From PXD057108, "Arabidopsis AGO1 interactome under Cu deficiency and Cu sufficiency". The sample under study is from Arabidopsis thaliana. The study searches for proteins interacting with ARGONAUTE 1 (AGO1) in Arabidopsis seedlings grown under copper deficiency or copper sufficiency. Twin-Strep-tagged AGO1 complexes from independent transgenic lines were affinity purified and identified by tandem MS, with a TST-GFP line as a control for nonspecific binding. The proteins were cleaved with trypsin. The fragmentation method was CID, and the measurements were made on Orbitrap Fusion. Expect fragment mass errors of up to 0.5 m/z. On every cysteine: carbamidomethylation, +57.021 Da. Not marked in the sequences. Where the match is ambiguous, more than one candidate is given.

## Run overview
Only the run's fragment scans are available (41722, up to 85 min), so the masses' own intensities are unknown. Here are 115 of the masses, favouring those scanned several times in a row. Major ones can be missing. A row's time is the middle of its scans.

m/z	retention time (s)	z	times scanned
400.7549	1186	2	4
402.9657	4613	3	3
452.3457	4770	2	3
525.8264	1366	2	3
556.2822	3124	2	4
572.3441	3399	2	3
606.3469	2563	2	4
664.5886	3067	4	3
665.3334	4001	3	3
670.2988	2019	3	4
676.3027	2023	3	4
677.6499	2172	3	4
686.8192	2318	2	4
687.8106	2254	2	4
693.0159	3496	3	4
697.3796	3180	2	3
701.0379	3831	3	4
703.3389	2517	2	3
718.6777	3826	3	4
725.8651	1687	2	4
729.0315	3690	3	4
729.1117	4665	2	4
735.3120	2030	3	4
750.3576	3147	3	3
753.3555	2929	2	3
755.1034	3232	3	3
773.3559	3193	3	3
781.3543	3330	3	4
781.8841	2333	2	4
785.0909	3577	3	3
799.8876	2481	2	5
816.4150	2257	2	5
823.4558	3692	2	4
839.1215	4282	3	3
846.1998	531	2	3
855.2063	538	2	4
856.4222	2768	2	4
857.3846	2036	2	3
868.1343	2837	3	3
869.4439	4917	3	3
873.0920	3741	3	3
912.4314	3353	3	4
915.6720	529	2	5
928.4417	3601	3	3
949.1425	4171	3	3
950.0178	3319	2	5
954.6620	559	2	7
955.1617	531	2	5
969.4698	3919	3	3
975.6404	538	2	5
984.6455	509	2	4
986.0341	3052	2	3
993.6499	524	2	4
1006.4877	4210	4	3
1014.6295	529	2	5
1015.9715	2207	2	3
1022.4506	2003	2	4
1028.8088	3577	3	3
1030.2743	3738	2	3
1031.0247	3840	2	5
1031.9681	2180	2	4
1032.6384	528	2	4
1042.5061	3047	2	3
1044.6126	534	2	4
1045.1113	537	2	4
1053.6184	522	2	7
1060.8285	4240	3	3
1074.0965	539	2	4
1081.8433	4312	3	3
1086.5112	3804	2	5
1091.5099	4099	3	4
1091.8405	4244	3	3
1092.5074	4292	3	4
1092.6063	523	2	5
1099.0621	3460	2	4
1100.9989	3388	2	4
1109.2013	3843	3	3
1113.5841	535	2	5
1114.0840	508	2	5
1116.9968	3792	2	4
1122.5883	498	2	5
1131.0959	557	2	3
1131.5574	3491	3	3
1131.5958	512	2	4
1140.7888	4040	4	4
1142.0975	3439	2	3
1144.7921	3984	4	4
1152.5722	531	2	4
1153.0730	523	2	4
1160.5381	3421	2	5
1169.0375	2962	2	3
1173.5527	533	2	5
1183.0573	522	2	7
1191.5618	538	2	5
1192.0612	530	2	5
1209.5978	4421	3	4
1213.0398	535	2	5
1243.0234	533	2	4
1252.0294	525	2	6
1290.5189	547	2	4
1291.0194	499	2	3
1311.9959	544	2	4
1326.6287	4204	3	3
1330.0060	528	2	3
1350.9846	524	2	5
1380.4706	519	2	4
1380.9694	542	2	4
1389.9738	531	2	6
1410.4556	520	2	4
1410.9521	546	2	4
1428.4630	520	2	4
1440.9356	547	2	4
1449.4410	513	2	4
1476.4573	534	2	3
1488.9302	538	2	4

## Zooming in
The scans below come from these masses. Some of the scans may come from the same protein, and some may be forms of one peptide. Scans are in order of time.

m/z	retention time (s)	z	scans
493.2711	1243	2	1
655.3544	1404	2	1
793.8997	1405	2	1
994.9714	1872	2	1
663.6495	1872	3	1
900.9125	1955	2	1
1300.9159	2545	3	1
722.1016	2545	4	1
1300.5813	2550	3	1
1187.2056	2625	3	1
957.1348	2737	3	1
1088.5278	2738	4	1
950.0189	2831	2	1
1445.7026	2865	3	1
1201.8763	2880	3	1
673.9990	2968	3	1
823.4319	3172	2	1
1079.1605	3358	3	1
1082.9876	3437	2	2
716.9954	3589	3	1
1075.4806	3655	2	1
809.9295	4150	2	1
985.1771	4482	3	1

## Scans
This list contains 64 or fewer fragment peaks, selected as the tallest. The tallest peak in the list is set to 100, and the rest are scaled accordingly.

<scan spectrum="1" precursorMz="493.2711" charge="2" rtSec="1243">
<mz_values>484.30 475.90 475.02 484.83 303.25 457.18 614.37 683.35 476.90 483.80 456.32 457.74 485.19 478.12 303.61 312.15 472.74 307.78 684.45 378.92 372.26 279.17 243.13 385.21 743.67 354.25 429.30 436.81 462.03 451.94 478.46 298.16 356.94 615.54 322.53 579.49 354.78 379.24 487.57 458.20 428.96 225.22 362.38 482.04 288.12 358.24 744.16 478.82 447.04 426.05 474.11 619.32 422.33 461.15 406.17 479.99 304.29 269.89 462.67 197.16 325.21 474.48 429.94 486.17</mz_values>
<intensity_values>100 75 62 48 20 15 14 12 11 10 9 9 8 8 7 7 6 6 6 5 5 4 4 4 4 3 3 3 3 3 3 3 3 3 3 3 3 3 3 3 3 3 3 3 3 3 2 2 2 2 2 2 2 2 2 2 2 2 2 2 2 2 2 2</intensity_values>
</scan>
What it could be:
1. ELEPVDKR (confidence 0.95)
Source protein: Plant UBX domain-containing protein 3 (PUX3, Q9SUG6)
What each peak is: {"303.25": "y2", "614.37": "y5", "243.13": "b2", "683.35": "b6", "225.22": "b2-H2O", "354.25": "b3-H2O", "484.30": "p-H2O²⁺", "615.54": "y5 isotope", "684.45": "b6 isotope"}

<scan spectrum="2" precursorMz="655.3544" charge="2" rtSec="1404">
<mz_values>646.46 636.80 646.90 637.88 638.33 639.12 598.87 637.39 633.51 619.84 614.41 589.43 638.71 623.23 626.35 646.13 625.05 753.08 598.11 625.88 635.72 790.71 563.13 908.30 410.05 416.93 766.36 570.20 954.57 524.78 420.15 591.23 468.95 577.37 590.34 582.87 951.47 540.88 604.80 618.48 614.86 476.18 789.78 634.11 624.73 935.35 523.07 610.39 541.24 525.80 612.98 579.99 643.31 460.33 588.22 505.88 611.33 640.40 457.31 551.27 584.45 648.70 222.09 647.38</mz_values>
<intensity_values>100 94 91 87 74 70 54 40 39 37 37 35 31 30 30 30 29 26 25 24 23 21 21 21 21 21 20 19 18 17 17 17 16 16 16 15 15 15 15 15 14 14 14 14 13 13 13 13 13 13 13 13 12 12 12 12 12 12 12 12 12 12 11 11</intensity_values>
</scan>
What it could be: none found

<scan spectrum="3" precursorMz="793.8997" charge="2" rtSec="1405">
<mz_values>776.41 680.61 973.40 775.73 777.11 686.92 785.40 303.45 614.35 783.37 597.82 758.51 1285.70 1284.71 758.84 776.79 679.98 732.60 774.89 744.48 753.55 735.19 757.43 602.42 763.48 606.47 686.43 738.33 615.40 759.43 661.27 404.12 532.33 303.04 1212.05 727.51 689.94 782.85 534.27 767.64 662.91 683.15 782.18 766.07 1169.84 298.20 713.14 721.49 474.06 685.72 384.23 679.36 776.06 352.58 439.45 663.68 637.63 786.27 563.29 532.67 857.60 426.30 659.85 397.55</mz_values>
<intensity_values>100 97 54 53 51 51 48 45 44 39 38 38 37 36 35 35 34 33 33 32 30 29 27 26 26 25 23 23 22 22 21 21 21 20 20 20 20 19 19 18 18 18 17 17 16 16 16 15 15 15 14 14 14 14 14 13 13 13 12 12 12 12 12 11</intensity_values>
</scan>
Compared with scan 1, this peptide measures about 601.26 Da heavier. The peaks in common include that scan's y2 and y5. Moved by the same mass: scan 1's b6 to 1284.71 (b11 here).
What it could be:
1. SECPKELEPVDKR (confidence 0.90)
Source protein: Plant UBX domain-containing protein 3 (PUX3, Q9SUG6)
What each peak is: {"303.45": "y2", "614.35": "y5", "474.06": "b4", "602.42": "b5", "973.40": "b8", "1169.84": "b10", "1284.71": "b11", "615.40": "y5 isotope", "1285.70": "b11 isotope"}

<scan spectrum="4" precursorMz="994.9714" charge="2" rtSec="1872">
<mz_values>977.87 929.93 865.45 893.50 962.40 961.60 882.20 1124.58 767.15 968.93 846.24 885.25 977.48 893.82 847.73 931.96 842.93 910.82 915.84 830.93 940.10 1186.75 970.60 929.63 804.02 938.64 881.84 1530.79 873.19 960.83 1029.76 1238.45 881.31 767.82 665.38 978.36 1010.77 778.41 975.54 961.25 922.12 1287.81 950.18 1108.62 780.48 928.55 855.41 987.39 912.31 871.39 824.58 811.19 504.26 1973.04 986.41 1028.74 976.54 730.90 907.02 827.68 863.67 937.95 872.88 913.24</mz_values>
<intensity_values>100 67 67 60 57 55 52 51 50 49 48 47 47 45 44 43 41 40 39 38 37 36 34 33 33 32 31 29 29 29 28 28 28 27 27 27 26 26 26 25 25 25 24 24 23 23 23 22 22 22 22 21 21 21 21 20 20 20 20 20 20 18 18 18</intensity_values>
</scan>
What it could be:
1. TGGLMKEEDYPYTGKDGK (confidence 0.90)
Source protein: Cysteine protease RD19A (RD19A, P43296)
What each peak is: {"504.26": "y5", "865.45": "y8", "1028.74": "y9", "830.93": "y14²⁺", "915.84": "y16²⁺", "846.24": "b8", "961.60": "b9", "1124.58": "b10", "893.50": "b16²⁺", "922.12": "b17²⁺", "907.02": "y16-H2O²⁺"}

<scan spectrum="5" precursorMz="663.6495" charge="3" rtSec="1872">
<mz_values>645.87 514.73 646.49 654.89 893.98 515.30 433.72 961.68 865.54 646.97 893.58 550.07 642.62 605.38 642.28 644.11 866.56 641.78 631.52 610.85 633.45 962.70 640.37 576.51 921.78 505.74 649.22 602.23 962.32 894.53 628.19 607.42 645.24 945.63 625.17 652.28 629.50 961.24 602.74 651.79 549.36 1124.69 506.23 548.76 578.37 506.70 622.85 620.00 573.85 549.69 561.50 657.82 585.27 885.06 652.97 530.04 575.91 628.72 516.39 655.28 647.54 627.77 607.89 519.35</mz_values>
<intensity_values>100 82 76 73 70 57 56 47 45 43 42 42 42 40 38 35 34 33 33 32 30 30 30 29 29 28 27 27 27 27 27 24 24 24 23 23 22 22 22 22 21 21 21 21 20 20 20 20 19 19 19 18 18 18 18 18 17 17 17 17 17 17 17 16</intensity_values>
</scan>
The same neutral mass as scan 4, at another charge and at about the same time. The peaks in common include that scan's b9, b10, b16²⁺ and y8.
What it could be:
1. TGGLMKEEDYPYTGKDGK (confidence 0.90)
Source protein: Cysteine protease RD19A (RD19A, P43296)
What each peak is: {"605.38": "y6", "865.54": "y8", "514.73": "y9²⁺", "961.68": "b9", "1124.69": "b10", "893.58": "b16²⁺", "657.82": "p-H2O³⁺"}

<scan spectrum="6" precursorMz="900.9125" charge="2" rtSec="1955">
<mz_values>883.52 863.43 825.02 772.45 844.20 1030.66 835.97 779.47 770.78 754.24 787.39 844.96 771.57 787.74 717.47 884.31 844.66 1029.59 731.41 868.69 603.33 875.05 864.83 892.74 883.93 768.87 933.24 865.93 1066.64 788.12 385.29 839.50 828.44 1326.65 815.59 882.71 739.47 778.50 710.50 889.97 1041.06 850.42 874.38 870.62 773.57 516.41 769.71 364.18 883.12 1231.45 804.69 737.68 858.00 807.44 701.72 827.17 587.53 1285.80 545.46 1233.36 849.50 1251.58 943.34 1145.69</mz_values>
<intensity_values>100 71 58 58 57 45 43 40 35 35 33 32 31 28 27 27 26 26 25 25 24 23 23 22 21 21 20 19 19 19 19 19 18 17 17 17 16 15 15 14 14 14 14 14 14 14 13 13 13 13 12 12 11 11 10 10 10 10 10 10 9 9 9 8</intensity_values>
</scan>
What it could be:
1. DGAGSQAGQPSNQSQQQL (confidence 0.65)
Source protein: RNA polymerase II degradation factor-like protein (DUF1296) (At1g29350, F4I1G1), if the peptide is right
What each peak is: {"516.41": "y4", "603.33": "y5", "731.41": "y6", "1029.59": "y9", "587.53": "b7", "772.45": "b9", "828.44": "y7-NH3", "1285.80": "y12 or b14", "773.57": "b9 isotope"}

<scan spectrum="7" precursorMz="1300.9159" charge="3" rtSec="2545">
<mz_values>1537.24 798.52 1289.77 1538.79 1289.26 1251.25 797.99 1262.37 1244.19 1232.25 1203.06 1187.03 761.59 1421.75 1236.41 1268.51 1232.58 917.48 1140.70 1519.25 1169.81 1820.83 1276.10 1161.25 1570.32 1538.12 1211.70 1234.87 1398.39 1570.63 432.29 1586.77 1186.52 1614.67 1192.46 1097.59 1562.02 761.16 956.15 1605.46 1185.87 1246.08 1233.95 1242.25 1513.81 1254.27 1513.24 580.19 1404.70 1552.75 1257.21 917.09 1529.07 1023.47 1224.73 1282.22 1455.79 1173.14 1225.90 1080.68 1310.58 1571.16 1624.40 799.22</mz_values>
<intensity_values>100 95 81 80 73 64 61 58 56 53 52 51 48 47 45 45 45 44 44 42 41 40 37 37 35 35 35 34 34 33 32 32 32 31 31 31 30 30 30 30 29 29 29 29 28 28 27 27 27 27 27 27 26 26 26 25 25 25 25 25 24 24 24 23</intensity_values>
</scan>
What it could be:
1. NTEFYGDEHLGSTTNGNMVHTPATGNYDDSLETRR picked at isotope +1 (confidence 0.35)
2. NTEFYGDEHLGSTTN(deam)GNMVHTPATGNYDDSLETRR (confidence 0.20)
3. NTEFYGDEHLGSTTNGNMVHTPATGN(deam)YDDSLETRR (confidence 0.20)
Source protein: RNA polymerase II degradation factor-like protein (DUF1296) (At1g29350, F4I1G1), if the peptide is right
What each peak is under the best match: {"432.29": "y3", "761.59": "y6", "1268.51": "y10", "797.99": "y14²⁺", "917.09": "y16²⁺", "1537.24": "y28²⁺", "1185.87": "y32³⁺", "956.15": "b8", "1552.75": "b14", "1570.32": "b29²⁺", "1023.47": "y18-NH3²⁺ or y18-H2O²⁺", "1310.58": "y24-NH3²⁺ or y24-H2O²⁺"}

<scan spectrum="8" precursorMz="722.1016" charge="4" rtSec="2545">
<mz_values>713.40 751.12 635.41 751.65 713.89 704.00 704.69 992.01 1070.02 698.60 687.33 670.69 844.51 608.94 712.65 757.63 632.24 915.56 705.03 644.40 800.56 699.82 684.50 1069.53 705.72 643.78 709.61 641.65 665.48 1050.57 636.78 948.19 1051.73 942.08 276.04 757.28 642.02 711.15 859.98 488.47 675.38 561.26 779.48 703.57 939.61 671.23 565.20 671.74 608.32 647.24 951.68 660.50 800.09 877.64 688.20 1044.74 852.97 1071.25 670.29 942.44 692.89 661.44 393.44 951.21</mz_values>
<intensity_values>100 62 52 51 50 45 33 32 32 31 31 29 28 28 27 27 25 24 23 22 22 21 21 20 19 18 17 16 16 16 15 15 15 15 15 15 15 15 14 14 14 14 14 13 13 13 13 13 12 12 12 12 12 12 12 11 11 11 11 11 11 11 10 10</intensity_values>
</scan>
What it could be:
1. SGM(ox)LVQDPTKEPKHDDVDEIFNQAR (confidence 0.90)
Source protein: Plant UBX domain-containing protein 3 (PUX3, Q9SUG6)
What each peak is: {"635.41": "y5", "877.64": "y7", "632.24": "b6", "844.51": "b8", "1069.53": "b19²⁺", "713.40": "b19³⁺", "751.12": "b20³⁺"}

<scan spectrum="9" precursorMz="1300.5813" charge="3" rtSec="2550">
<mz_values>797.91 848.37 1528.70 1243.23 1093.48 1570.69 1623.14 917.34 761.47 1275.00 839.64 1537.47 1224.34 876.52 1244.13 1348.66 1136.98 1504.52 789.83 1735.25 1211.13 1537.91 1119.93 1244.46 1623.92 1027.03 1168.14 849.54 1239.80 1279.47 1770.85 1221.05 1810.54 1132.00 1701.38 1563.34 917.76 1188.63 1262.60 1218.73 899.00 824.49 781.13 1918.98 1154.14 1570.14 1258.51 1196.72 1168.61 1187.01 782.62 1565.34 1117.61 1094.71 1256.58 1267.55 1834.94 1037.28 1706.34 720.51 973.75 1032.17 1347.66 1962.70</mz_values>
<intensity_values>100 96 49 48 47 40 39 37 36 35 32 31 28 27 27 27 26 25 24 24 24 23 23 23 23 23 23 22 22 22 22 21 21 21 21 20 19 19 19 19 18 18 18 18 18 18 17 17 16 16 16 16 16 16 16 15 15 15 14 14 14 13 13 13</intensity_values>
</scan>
What it could be:
1. NTEFYGDEHLGSTTNGNMVHTPATGNYDDSLETRR (confidence 0.90)
Source protein: RNA polymerase II degradation factor-like protein (DUF1296) (At1g29350, F4I1G1)
What each peak is: {"761.47": "y6", "876.52": "y7", "797.91": "y14²⁺", "848.37": "y15²⁺", "917.34": "y16²⁺", "1032.17": "y18²⁺", "1117.61": "y20²⁺", "1347.66": "y25²⁺", "899.00": "y25³⁺", "1537.47": "y28²⁺", "1623.14": "y30²⁺", "1093.48": "b9", "1570.14": "b29²⁺", "1188.63": "b10-H2O"}

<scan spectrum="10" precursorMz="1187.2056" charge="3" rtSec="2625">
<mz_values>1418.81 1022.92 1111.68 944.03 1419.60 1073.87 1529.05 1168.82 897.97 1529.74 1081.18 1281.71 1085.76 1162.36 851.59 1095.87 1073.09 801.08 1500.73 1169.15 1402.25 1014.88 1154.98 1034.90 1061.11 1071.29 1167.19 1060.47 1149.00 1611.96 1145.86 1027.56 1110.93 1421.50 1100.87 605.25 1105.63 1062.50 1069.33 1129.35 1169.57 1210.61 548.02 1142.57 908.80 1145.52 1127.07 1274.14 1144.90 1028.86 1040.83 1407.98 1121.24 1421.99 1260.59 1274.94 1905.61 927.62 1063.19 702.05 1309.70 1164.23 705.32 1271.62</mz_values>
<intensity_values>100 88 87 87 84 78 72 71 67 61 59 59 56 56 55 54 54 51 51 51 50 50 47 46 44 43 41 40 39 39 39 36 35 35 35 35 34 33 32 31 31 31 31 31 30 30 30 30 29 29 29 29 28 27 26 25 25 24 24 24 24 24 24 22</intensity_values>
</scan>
What it could be:
1. ESGTQGYTSSWSSASGVANTYQTPHSEPVATENK picked at isotope +1 (confidence 0.85)
Source protein: a variant or close relative of RNA polymerase II degradation factor-like protein (DUF1296) (At1g29350, F4I1G1)
What each peak is: {"1111.68": "y10", "1309.70": "y12", "801.08": "y14²⁺", "851.59": "y15²⁺", "944.03": "y17²⁺", "1100.87": "y21²⁺", "1144.90": "y22²⁺", "1418.81": "y27²⁺", "1529.05": "y29²⁺", "1062.50": "y30³⁺", "1271.62": "b12", "705.32": "b7-H2O", "1167.19": "b23-H2O²⁺"}

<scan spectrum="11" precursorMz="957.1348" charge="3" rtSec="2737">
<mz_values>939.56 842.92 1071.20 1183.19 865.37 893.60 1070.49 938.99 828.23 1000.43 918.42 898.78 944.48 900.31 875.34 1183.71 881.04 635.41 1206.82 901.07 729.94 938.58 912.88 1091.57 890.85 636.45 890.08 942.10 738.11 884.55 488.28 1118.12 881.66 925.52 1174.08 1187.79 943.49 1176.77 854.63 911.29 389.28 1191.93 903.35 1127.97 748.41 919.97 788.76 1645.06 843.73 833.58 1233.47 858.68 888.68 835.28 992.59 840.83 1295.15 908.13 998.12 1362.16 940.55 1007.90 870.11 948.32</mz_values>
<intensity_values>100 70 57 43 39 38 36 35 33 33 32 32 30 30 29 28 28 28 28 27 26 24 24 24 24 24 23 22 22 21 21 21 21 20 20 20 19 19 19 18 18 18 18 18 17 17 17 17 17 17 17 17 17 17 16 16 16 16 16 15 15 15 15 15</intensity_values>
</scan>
What it could be:
1. SGMLVQDPTKEPKHDDVDEIFNQAR (confidence 0.99)
Source protein: Plant UBX domain-containing protein 3 (PUX3, Q9SUG6)
What each peak is: {"635.41": "y5", "748.41": "y6", "992.59": "y8", "1091.57": "y9", "1206.82": "y10", "729.94": "y12²⁺", "1070.49": "y18²⁺", "1127.97": "y19²⁺", "389.28": "b4", "890.08": "b16²⁺", "939.56": "b17²⁺", "1118.12": "b20²⁺", "833.58": "y14-H2O²⁺", "881.04": "b16-H2O²⁺", "488.28": "y4 or b5", "828.23": "b8 or y21³⁺", "1191.93": "y20²⁺ or b21²⁺"}

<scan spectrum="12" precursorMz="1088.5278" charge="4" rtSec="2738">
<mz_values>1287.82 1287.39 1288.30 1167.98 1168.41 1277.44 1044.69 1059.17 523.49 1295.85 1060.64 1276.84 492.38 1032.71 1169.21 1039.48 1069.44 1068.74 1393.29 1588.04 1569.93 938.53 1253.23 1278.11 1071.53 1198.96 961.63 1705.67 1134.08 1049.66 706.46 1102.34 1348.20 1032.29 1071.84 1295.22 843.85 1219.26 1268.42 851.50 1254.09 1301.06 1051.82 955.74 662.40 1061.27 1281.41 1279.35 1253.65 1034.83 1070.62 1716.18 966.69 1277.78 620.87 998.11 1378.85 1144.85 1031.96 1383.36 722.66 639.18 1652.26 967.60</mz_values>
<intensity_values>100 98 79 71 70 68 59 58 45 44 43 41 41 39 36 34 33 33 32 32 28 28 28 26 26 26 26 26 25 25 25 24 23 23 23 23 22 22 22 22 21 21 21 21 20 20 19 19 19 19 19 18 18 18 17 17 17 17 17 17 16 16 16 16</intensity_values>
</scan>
What it could be: no peptide assigned

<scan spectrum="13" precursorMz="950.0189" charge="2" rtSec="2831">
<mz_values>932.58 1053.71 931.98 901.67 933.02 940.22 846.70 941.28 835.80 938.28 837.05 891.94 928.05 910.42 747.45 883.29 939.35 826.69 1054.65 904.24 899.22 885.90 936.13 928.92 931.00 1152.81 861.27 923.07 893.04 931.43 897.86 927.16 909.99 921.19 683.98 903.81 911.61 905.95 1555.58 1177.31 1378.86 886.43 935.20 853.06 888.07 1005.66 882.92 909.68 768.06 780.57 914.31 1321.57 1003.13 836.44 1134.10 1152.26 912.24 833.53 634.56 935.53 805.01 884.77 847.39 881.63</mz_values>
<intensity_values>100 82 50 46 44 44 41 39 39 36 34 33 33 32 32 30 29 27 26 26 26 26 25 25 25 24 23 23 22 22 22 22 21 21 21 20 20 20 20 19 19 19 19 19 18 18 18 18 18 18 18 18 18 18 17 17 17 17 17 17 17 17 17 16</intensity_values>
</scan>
What it could be:
1. LNHGVLLVGYGAAGYAPAR (confidence 0.99)
Source protein: Cysteine protease RD19A (RD19A, P43296)
What each peak is: {"833.53": "y9", "1053.71": "y11", "1152.81": "y12", "1378.86": "y14", "768.06": "y16²⁺", "747.45": "b7", "846.70": "b8", "903.81": "b9", "634.56": "y6 or b6", "1054.65": "y11 isotope"}

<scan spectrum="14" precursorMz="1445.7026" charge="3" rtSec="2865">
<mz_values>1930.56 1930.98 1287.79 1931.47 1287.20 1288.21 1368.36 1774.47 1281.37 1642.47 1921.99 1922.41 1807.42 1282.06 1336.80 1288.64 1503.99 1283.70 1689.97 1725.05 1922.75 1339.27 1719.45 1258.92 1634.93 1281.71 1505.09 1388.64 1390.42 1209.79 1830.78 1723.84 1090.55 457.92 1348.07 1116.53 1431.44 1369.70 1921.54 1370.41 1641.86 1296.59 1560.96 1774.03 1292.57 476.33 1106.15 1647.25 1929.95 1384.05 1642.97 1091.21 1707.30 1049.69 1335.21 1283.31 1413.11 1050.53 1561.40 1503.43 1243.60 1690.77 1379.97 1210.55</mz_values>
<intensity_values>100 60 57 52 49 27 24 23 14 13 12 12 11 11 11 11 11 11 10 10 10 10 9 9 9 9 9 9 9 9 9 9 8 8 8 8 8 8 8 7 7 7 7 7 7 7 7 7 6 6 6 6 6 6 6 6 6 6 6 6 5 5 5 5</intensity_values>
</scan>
What it could be:
1. TMSGVPTNTYYNLQAQQQLQLQHQQQQQQAQ(deam)QAAGGYR (confidence 0.40)
2. TMSGVPTNTYYNLQAQQQLQLQHQQQQQQAQQ(deam)AAGGYR (confidence 0.10)
3. TMSGVPTNTYYNLQAQQQLQLQHQQQQQQ(deam)AQQAAGGYR (confidence 0.10)
The doubt is over which residue is modified.
Source protein: RNA polymerase II degradation factor-like protein (DUF1296) (At1g29350, F4I1G1), if the peptide is right
What each peak is under the best match: {"1283.70": "y22²⁺", "1348.07": "y23²⁺", "1503.99": "y26²⁺", "1560.96": "y27²⁺", "1642.47": "y28²⁺", "1723.84": "y29²⁺", "1774.47": "y30²⁺", "1930.56": "y33²⁺", "1287.20": "y33³⁺", "1368.36": "y36³⁺", "476.33": "b5", "1641.86": "b15", "1707.30": "b29²⁺", "1807.42": "b31²⁺", "1921.54": "y33-H2O²⁺"}

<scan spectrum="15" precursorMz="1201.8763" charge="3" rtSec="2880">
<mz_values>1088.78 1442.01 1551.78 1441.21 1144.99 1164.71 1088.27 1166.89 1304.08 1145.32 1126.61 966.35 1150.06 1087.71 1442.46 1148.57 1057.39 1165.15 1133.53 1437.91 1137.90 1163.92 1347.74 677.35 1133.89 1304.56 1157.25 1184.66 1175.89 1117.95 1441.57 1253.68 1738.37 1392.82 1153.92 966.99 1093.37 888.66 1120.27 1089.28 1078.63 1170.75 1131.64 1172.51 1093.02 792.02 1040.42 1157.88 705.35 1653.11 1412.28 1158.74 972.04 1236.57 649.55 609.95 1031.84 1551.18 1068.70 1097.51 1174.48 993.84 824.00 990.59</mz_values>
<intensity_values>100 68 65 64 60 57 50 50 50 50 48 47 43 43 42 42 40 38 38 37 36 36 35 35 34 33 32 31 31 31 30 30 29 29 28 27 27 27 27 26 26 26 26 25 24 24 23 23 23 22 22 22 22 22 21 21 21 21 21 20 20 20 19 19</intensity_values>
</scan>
What it could be:
1. ESGTQGYTSSWSSASGVANTYQTPHSEPIAMEN(deam)K (confidence 0.40)
2. ESGTQGYTSSWSSASGVANTYQTPHSEPIAMENK picked at isotope +1 (confidence 0.10)
3. ESGTQGYTSSWSSASGVAN(deam)TYQTPHSEPIAMENK (confidence 0.10)
The extra dalton could be deamidation or an isotope peak.
Source protein: RNA polymerase II degradation factor-like protein (DUF1296) (At1g29350, F4I1G1), if the peptide is right
What each peak is under the best match: {"1253.68": "y11", "966.35": "y17²⁺", "1088.27": "y20²⁺", "1304.08": "y24²⁺", "1441.21": "y27²⁺", "1551.18": "y29²⁺", "1184.66": "b11", "1175.89": "b23²⁺", "1236.57": "y11-NH3", "705.35": "b7-H2O"}

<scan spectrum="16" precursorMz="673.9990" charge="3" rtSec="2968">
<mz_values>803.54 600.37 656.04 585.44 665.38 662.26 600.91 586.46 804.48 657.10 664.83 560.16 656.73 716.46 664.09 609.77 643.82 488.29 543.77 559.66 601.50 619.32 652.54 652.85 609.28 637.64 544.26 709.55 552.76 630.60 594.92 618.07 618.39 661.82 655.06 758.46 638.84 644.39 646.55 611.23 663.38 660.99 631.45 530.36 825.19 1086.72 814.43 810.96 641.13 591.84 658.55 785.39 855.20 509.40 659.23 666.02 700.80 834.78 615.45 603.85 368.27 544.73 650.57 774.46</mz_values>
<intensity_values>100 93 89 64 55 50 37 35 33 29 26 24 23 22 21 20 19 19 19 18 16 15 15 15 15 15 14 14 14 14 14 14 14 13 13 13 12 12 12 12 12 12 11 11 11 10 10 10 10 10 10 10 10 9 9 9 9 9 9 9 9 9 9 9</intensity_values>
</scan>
What it could be:
1. TSNNASSLGGQSISMPEALR (confidence 0.90)
Source protein: RNA polymerase II degradation factor-like protein (DUF1296) (At1g29350, F4I1G1)
What each peak is: {"585.44": "y5", "716.46": "y6", "803.54": "y7", "594.92": "y11²⁺", "662.26": "b7", "509.40": "b11²⁺", "552.76": "b12²⁺", "609.28": "b13²⁺", "652.85": "b14²⁺", "814.43": "b9-H2O", "600.37": "b13-H2O²⁺", "488.29": "b5 or y4", "663.38": "b7 isotope", "804.48": "y7 isotope"}

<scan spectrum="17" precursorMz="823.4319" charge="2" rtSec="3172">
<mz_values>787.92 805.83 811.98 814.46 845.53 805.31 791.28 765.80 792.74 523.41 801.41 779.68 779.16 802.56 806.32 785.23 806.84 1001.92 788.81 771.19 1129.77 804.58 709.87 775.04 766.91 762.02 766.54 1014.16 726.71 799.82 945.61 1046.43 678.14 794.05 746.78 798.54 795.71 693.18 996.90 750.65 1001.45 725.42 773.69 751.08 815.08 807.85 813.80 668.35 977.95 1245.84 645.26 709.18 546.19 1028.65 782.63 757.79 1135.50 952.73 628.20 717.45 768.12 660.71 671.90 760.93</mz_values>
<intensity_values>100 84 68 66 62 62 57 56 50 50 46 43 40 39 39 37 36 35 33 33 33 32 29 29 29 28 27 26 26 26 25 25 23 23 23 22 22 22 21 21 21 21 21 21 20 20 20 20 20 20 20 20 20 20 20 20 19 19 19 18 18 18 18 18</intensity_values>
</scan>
What it could be:
1. NPSFAGAGVVTVEEIR (confidence 0.99)
Source protein: hypothetical protein (AT9943_LOCUS8805, A0A7G2EEL2)
What each peak is: {"845.53": "y7", "1001.92": "y9", "1129.77": "y11", "766.54": "y15²⁺", "801.41": "b9", "645.26": "b7 or y5", "814.46": "p-H2O²⁺"}

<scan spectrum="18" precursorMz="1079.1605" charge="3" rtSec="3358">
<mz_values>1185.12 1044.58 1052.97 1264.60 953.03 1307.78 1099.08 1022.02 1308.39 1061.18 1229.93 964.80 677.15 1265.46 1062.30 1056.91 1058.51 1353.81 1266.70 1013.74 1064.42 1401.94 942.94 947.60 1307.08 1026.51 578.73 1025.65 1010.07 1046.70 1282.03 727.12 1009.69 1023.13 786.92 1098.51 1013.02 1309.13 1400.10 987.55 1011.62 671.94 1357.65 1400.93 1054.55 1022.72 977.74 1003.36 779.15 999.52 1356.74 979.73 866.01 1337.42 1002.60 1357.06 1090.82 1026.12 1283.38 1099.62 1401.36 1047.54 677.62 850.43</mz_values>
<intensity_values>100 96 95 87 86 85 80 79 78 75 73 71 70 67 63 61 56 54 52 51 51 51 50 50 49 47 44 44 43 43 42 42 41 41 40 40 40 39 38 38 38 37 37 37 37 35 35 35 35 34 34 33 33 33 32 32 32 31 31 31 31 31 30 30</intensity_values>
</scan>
What it could be:
1. ASDYSVSSAGDPFRSDIQSPNFQQEAEFR (confidence 0.90)
Source protein: Probable ADP-ribosylation factor GTPase-activating protein AGD14 (AGD14, Q8RXE7)
What each peak is: {"1054.55": "y8", "1098.51": "y18²⁺", "1307.08": "y23²⁺", "1356.74": "y24²⁺", "1400.10": "y25²⁺", "1357.65": "b25²⁺"}

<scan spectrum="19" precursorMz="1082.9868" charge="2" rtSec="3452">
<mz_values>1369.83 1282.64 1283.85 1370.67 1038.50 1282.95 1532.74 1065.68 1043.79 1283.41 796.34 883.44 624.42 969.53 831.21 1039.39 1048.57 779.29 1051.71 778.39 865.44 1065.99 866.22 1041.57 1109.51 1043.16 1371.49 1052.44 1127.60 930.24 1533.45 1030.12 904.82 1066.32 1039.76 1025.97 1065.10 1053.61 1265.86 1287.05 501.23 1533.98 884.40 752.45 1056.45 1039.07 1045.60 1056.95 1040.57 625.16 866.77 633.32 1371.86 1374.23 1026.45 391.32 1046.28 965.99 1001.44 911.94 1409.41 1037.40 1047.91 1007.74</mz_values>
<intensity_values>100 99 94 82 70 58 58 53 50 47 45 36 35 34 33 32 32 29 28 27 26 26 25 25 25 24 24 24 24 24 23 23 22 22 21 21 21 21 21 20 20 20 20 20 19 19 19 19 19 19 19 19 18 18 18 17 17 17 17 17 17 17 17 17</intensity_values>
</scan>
What it could be:
1. ELDFQYSPFSAQQSM(ox)QSR (confidence 0.90)
Source protein: RNA polymerase II degradation factor-like protein (DUF1296) (At1g29350, F4I1G1)
What each peak is: {"624.42": "y5", "752.45": "y6", "1038.50": "y9", "1282.64": "y11", "1369.83": "y12", "1532.74": "y13", "831.21": "y14²⁺", "633.32": "b5", "796.34": "b6", "883.44": "b7", "1127.60": "b9", "778.39": "b6-H2O", "779.29": "b6-NH3", "865.44": "b7-H2O", "1109.51": "b9-H2O", "884.40": "b7 isotope", "1370.67": "y12 isotope"}

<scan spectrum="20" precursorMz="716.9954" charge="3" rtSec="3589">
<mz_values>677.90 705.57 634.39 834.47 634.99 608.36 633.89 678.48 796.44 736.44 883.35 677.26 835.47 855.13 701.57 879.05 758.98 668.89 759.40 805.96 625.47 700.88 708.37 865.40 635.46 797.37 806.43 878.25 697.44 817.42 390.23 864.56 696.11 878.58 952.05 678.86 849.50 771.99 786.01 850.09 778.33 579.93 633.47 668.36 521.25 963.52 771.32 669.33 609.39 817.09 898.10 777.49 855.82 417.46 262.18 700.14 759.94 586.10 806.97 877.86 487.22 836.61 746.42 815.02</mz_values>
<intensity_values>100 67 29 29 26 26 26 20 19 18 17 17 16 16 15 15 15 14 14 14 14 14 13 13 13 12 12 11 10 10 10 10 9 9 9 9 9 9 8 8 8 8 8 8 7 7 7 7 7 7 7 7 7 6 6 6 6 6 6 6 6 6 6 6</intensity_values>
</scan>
Compared with scan 19, this peptide measures about 15.99 Da lighter. Shared peaks include scan 19's b5, b6 and b7. Shifted by that mass: that scan's y5 to 608.36, y6 to 736.44.
What it could be:
1. ELDFQYSPFSAQQSMQSR (confidence 0.99)
Source protein: RNA polymerase II degradation factor-like protein (DUF1296) (At1g29350, F4I1G1)
What each peak is: {"262.18": "y2", "390.23": "y3", "521.25": "y4", "608.36": "y5", "736.44": "y6", "864.56": "y7", "633.89": "y11²⁺", "677.26": "y12²⁺", "758.98": "y13²⁺", "633.47": "b5", "796.44": "b6", "883.35": "b7", "771.32": "b13²⁺", "815.02": "b14²⁺", "487.22": "b4-H2O", "778.33": "b6-H2O", "865.40": "b7-H2O", "963.52": "b8-NH3", "609.39": "y5 isotope", "797.37": "b6 isotope"}

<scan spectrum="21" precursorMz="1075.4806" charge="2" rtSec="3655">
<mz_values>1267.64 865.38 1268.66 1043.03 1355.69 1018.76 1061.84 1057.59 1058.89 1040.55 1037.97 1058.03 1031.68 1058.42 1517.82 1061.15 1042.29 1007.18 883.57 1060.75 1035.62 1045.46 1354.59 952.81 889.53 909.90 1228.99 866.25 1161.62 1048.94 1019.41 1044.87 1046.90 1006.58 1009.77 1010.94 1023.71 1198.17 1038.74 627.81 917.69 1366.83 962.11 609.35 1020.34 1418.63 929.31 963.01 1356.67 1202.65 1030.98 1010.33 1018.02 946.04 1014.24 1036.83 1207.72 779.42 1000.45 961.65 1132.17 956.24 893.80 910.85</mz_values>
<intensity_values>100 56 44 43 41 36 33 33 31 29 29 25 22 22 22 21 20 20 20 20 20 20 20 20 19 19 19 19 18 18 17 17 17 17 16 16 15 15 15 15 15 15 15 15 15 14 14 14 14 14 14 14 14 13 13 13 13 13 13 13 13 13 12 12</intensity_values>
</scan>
What it could be:
1. ELDFQYSPFSAQQSMQ(deam)SR (confidence 0.30)
2. ELDFQYSPFSAQ(deam)QSMQSR (confidence 0.05)
3. ELDFQYSPFSAQQ(deam)SMQSR (confidence 0.05)
The doubt is over which residue is modified.
Source protein: RNA polymerase II degradation factor-like protein (DUF1296) (At1g29350, F4I1G1), if the peptide is right
What each peak is under the best match: {"609.35": "y5", "865.38": "y7", "1023.71": "y9", "1267.64": "y11", "1354.59": "y12", "1517.82": "y13", "883.57": "b7", "779.42": "b6-NH3", "866.25": "y7 isotope", "1268.66": "y11 isotope"}

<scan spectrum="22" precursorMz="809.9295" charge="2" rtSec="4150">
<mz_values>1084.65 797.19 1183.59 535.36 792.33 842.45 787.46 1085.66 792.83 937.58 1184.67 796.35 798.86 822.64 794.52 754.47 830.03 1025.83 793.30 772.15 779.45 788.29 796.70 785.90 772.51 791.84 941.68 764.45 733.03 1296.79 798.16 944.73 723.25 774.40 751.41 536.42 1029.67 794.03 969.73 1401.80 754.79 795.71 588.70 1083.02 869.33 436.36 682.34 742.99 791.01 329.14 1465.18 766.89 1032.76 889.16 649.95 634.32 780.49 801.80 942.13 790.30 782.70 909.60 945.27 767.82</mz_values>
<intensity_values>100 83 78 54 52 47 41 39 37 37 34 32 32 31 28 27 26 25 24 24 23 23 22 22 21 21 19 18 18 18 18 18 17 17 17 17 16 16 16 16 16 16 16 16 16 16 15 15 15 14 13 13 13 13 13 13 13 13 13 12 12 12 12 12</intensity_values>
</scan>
What it could be:
1. GPPALVFDFSQLEAK (confidence 0.99)
Source protein: Coatomer subunit alpha-2 (At2g21390, Q9SJT9)
What each peak is: {"822.64": "y7", "937.58": "y8", "1084.65": "y9", "1183.59": "y10", "1296.79": "y11", "733.03": "y13²⁺", "436.36": "b5", "535.36": "b6", "682.34": "b7", "944.73": "b9", "1401.80": "b13", "779.45": "b8-H2O", "536.42": "b6 isotope", "780.49": "b8-H2O isotope", "1085.66": "y9 isotope", "1184.67": "y10 isotope"}

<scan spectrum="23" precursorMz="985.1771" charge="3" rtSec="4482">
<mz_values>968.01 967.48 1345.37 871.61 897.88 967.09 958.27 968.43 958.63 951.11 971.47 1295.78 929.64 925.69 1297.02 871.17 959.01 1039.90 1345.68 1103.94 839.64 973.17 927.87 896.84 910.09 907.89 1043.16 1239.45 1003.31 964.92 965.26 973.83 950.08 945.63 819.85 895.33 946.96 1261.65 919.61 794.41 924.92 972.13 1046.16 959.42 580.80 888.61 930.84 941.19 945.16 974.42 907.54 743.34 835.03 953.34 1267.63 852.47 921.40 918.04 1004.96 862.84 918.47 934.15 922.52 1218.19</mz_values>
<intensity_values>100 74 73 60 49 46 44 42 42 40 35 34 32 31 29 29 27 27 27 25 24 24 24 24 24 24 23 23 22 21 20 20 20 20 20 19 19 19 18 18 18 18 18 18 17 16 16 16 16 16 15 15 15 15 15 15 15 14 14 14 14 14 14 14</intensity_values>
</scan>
What it could be: unassigned

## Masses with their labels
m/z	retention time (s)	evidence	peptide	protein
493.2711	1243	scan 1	ELEPVDKR	PUX3
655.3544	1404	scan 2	unlabelled	-
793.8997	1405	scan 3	SECPKELEPVDKR	PUX3
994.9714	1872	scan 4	TGGLMKEEDYPYTGKDGK	RD19A
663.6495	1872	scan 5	TGGLMKEEDYPYTGKDGK	RD19A
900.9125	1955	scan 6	DGAGSQAGQPSNQSQQQL (uncertain)	RNA polymerase II degradation factor-like protein (DUF1296) (F4I1G1), if the peptide is right
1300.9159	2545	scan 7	NTEFYGDEHLGSTTNGNMVHTPATGNYDDSLETRR picked at isotope +1 (only a guess)	RNA polymerase II degradation factor-like protein (DUF1296) (F4I1G1), if the peptide is right
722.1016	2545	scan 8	SGM(ox)LVQDPTKEPKHDDVDEIFNQAR	PUX3
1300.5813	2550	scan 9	NTEFYGDEHLGSTTNGNMVHTPATGNYDDSLETRR	RNA polymerase II degradation factor-like protein (DUF1296) (F4I1G1)
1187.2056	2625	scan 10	ESGTQGYTSSWSSASGVANTYQTPHSEPVATENK picked at isotope +1	a variant or close relative of RNA polymerase II degradation factor-like protein (DUF1296) (F4I1G1)
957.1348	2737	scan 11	SGMLVQDPTKEPKHDDVDEIFNQAR	PUX3
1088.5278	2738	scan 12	unlabelled	-
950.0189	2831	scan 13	LNHGVLLVGYGAAGYAPAR	RD19A
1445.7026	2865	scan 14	TMSGVPTNTYYNLQAQQQLQLQHQQQQQQAQ(deam)QAAGGYR (only a guess)	RNA polymerase II degradation factor-like protein (DUF1296) (F4I1G1), if the peptide is right
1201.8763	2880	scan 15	ESGTQGYTSSWSSASGVANTYQTPHSEPIAMEN(deam)K (only a guess)	RNA polymerase II degradation factor-like protein (DUF1296) (F4I1G1), if the peptide is right
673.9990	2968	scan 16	TSNNASSLGGQSISMPEALR	RNA polymerase II degradation factor-like protein (DUF1296) (F4I1G1)
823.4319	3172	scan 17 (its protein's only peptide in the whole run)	NPSFAGAGVVTVEEIR	hypothetical protein (A0A7G2EEL2) (rests on one peptide)
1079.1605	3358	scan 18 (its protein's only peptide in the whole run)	ASDYSVSSAGDPFRSDIQSPNFQQEAEFR	AGD14 (rests on one peptide)
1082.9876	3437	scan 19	ELDFQYSPFSAQQSM(ox)QSR	RNA polymerase II degradation factor-like protein (DUF1296) (F4I1G1)
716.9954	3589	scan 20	ELDFQYSPFSAQQSMQSR	RNA polymerase II degradation factor-like protein (DUF1296) (F4I1G1)
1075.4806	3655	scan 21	ELDFQYSPFSAQQSMQ(deam)SR (only a guess)	RNA polymerase II degradation factor-like protein (DUF1296) (F4I1G1), if the peptide is right
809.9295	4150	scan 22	GPPALVFDFSQLEAK	At2g21390
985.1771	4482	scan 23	unlabelled	-

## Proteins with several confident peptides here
- Scans 1, 3, 8 and 11: 3 peptides of Plant UBX domain-containing protein 3 (PUX3, Q9SUG6). These scans cover residues 50-74 and 150-162 of its 302 residues.
- Scans 4, 5 and 13: 2 peptides of Cysteine protease RD19A (RD19A, P43296). These scans cover residues 221-238 and 300-318 of its 368 residues.
- Scans 9, 10, 16, 19 and 20: 4 peptides of RNA polymerase II degradation factor-like protein (DUF1296) (At1g29350, F4I1G1) or of its close relatives. Scans 6, 7, 14, 15 and 21 may belong here too.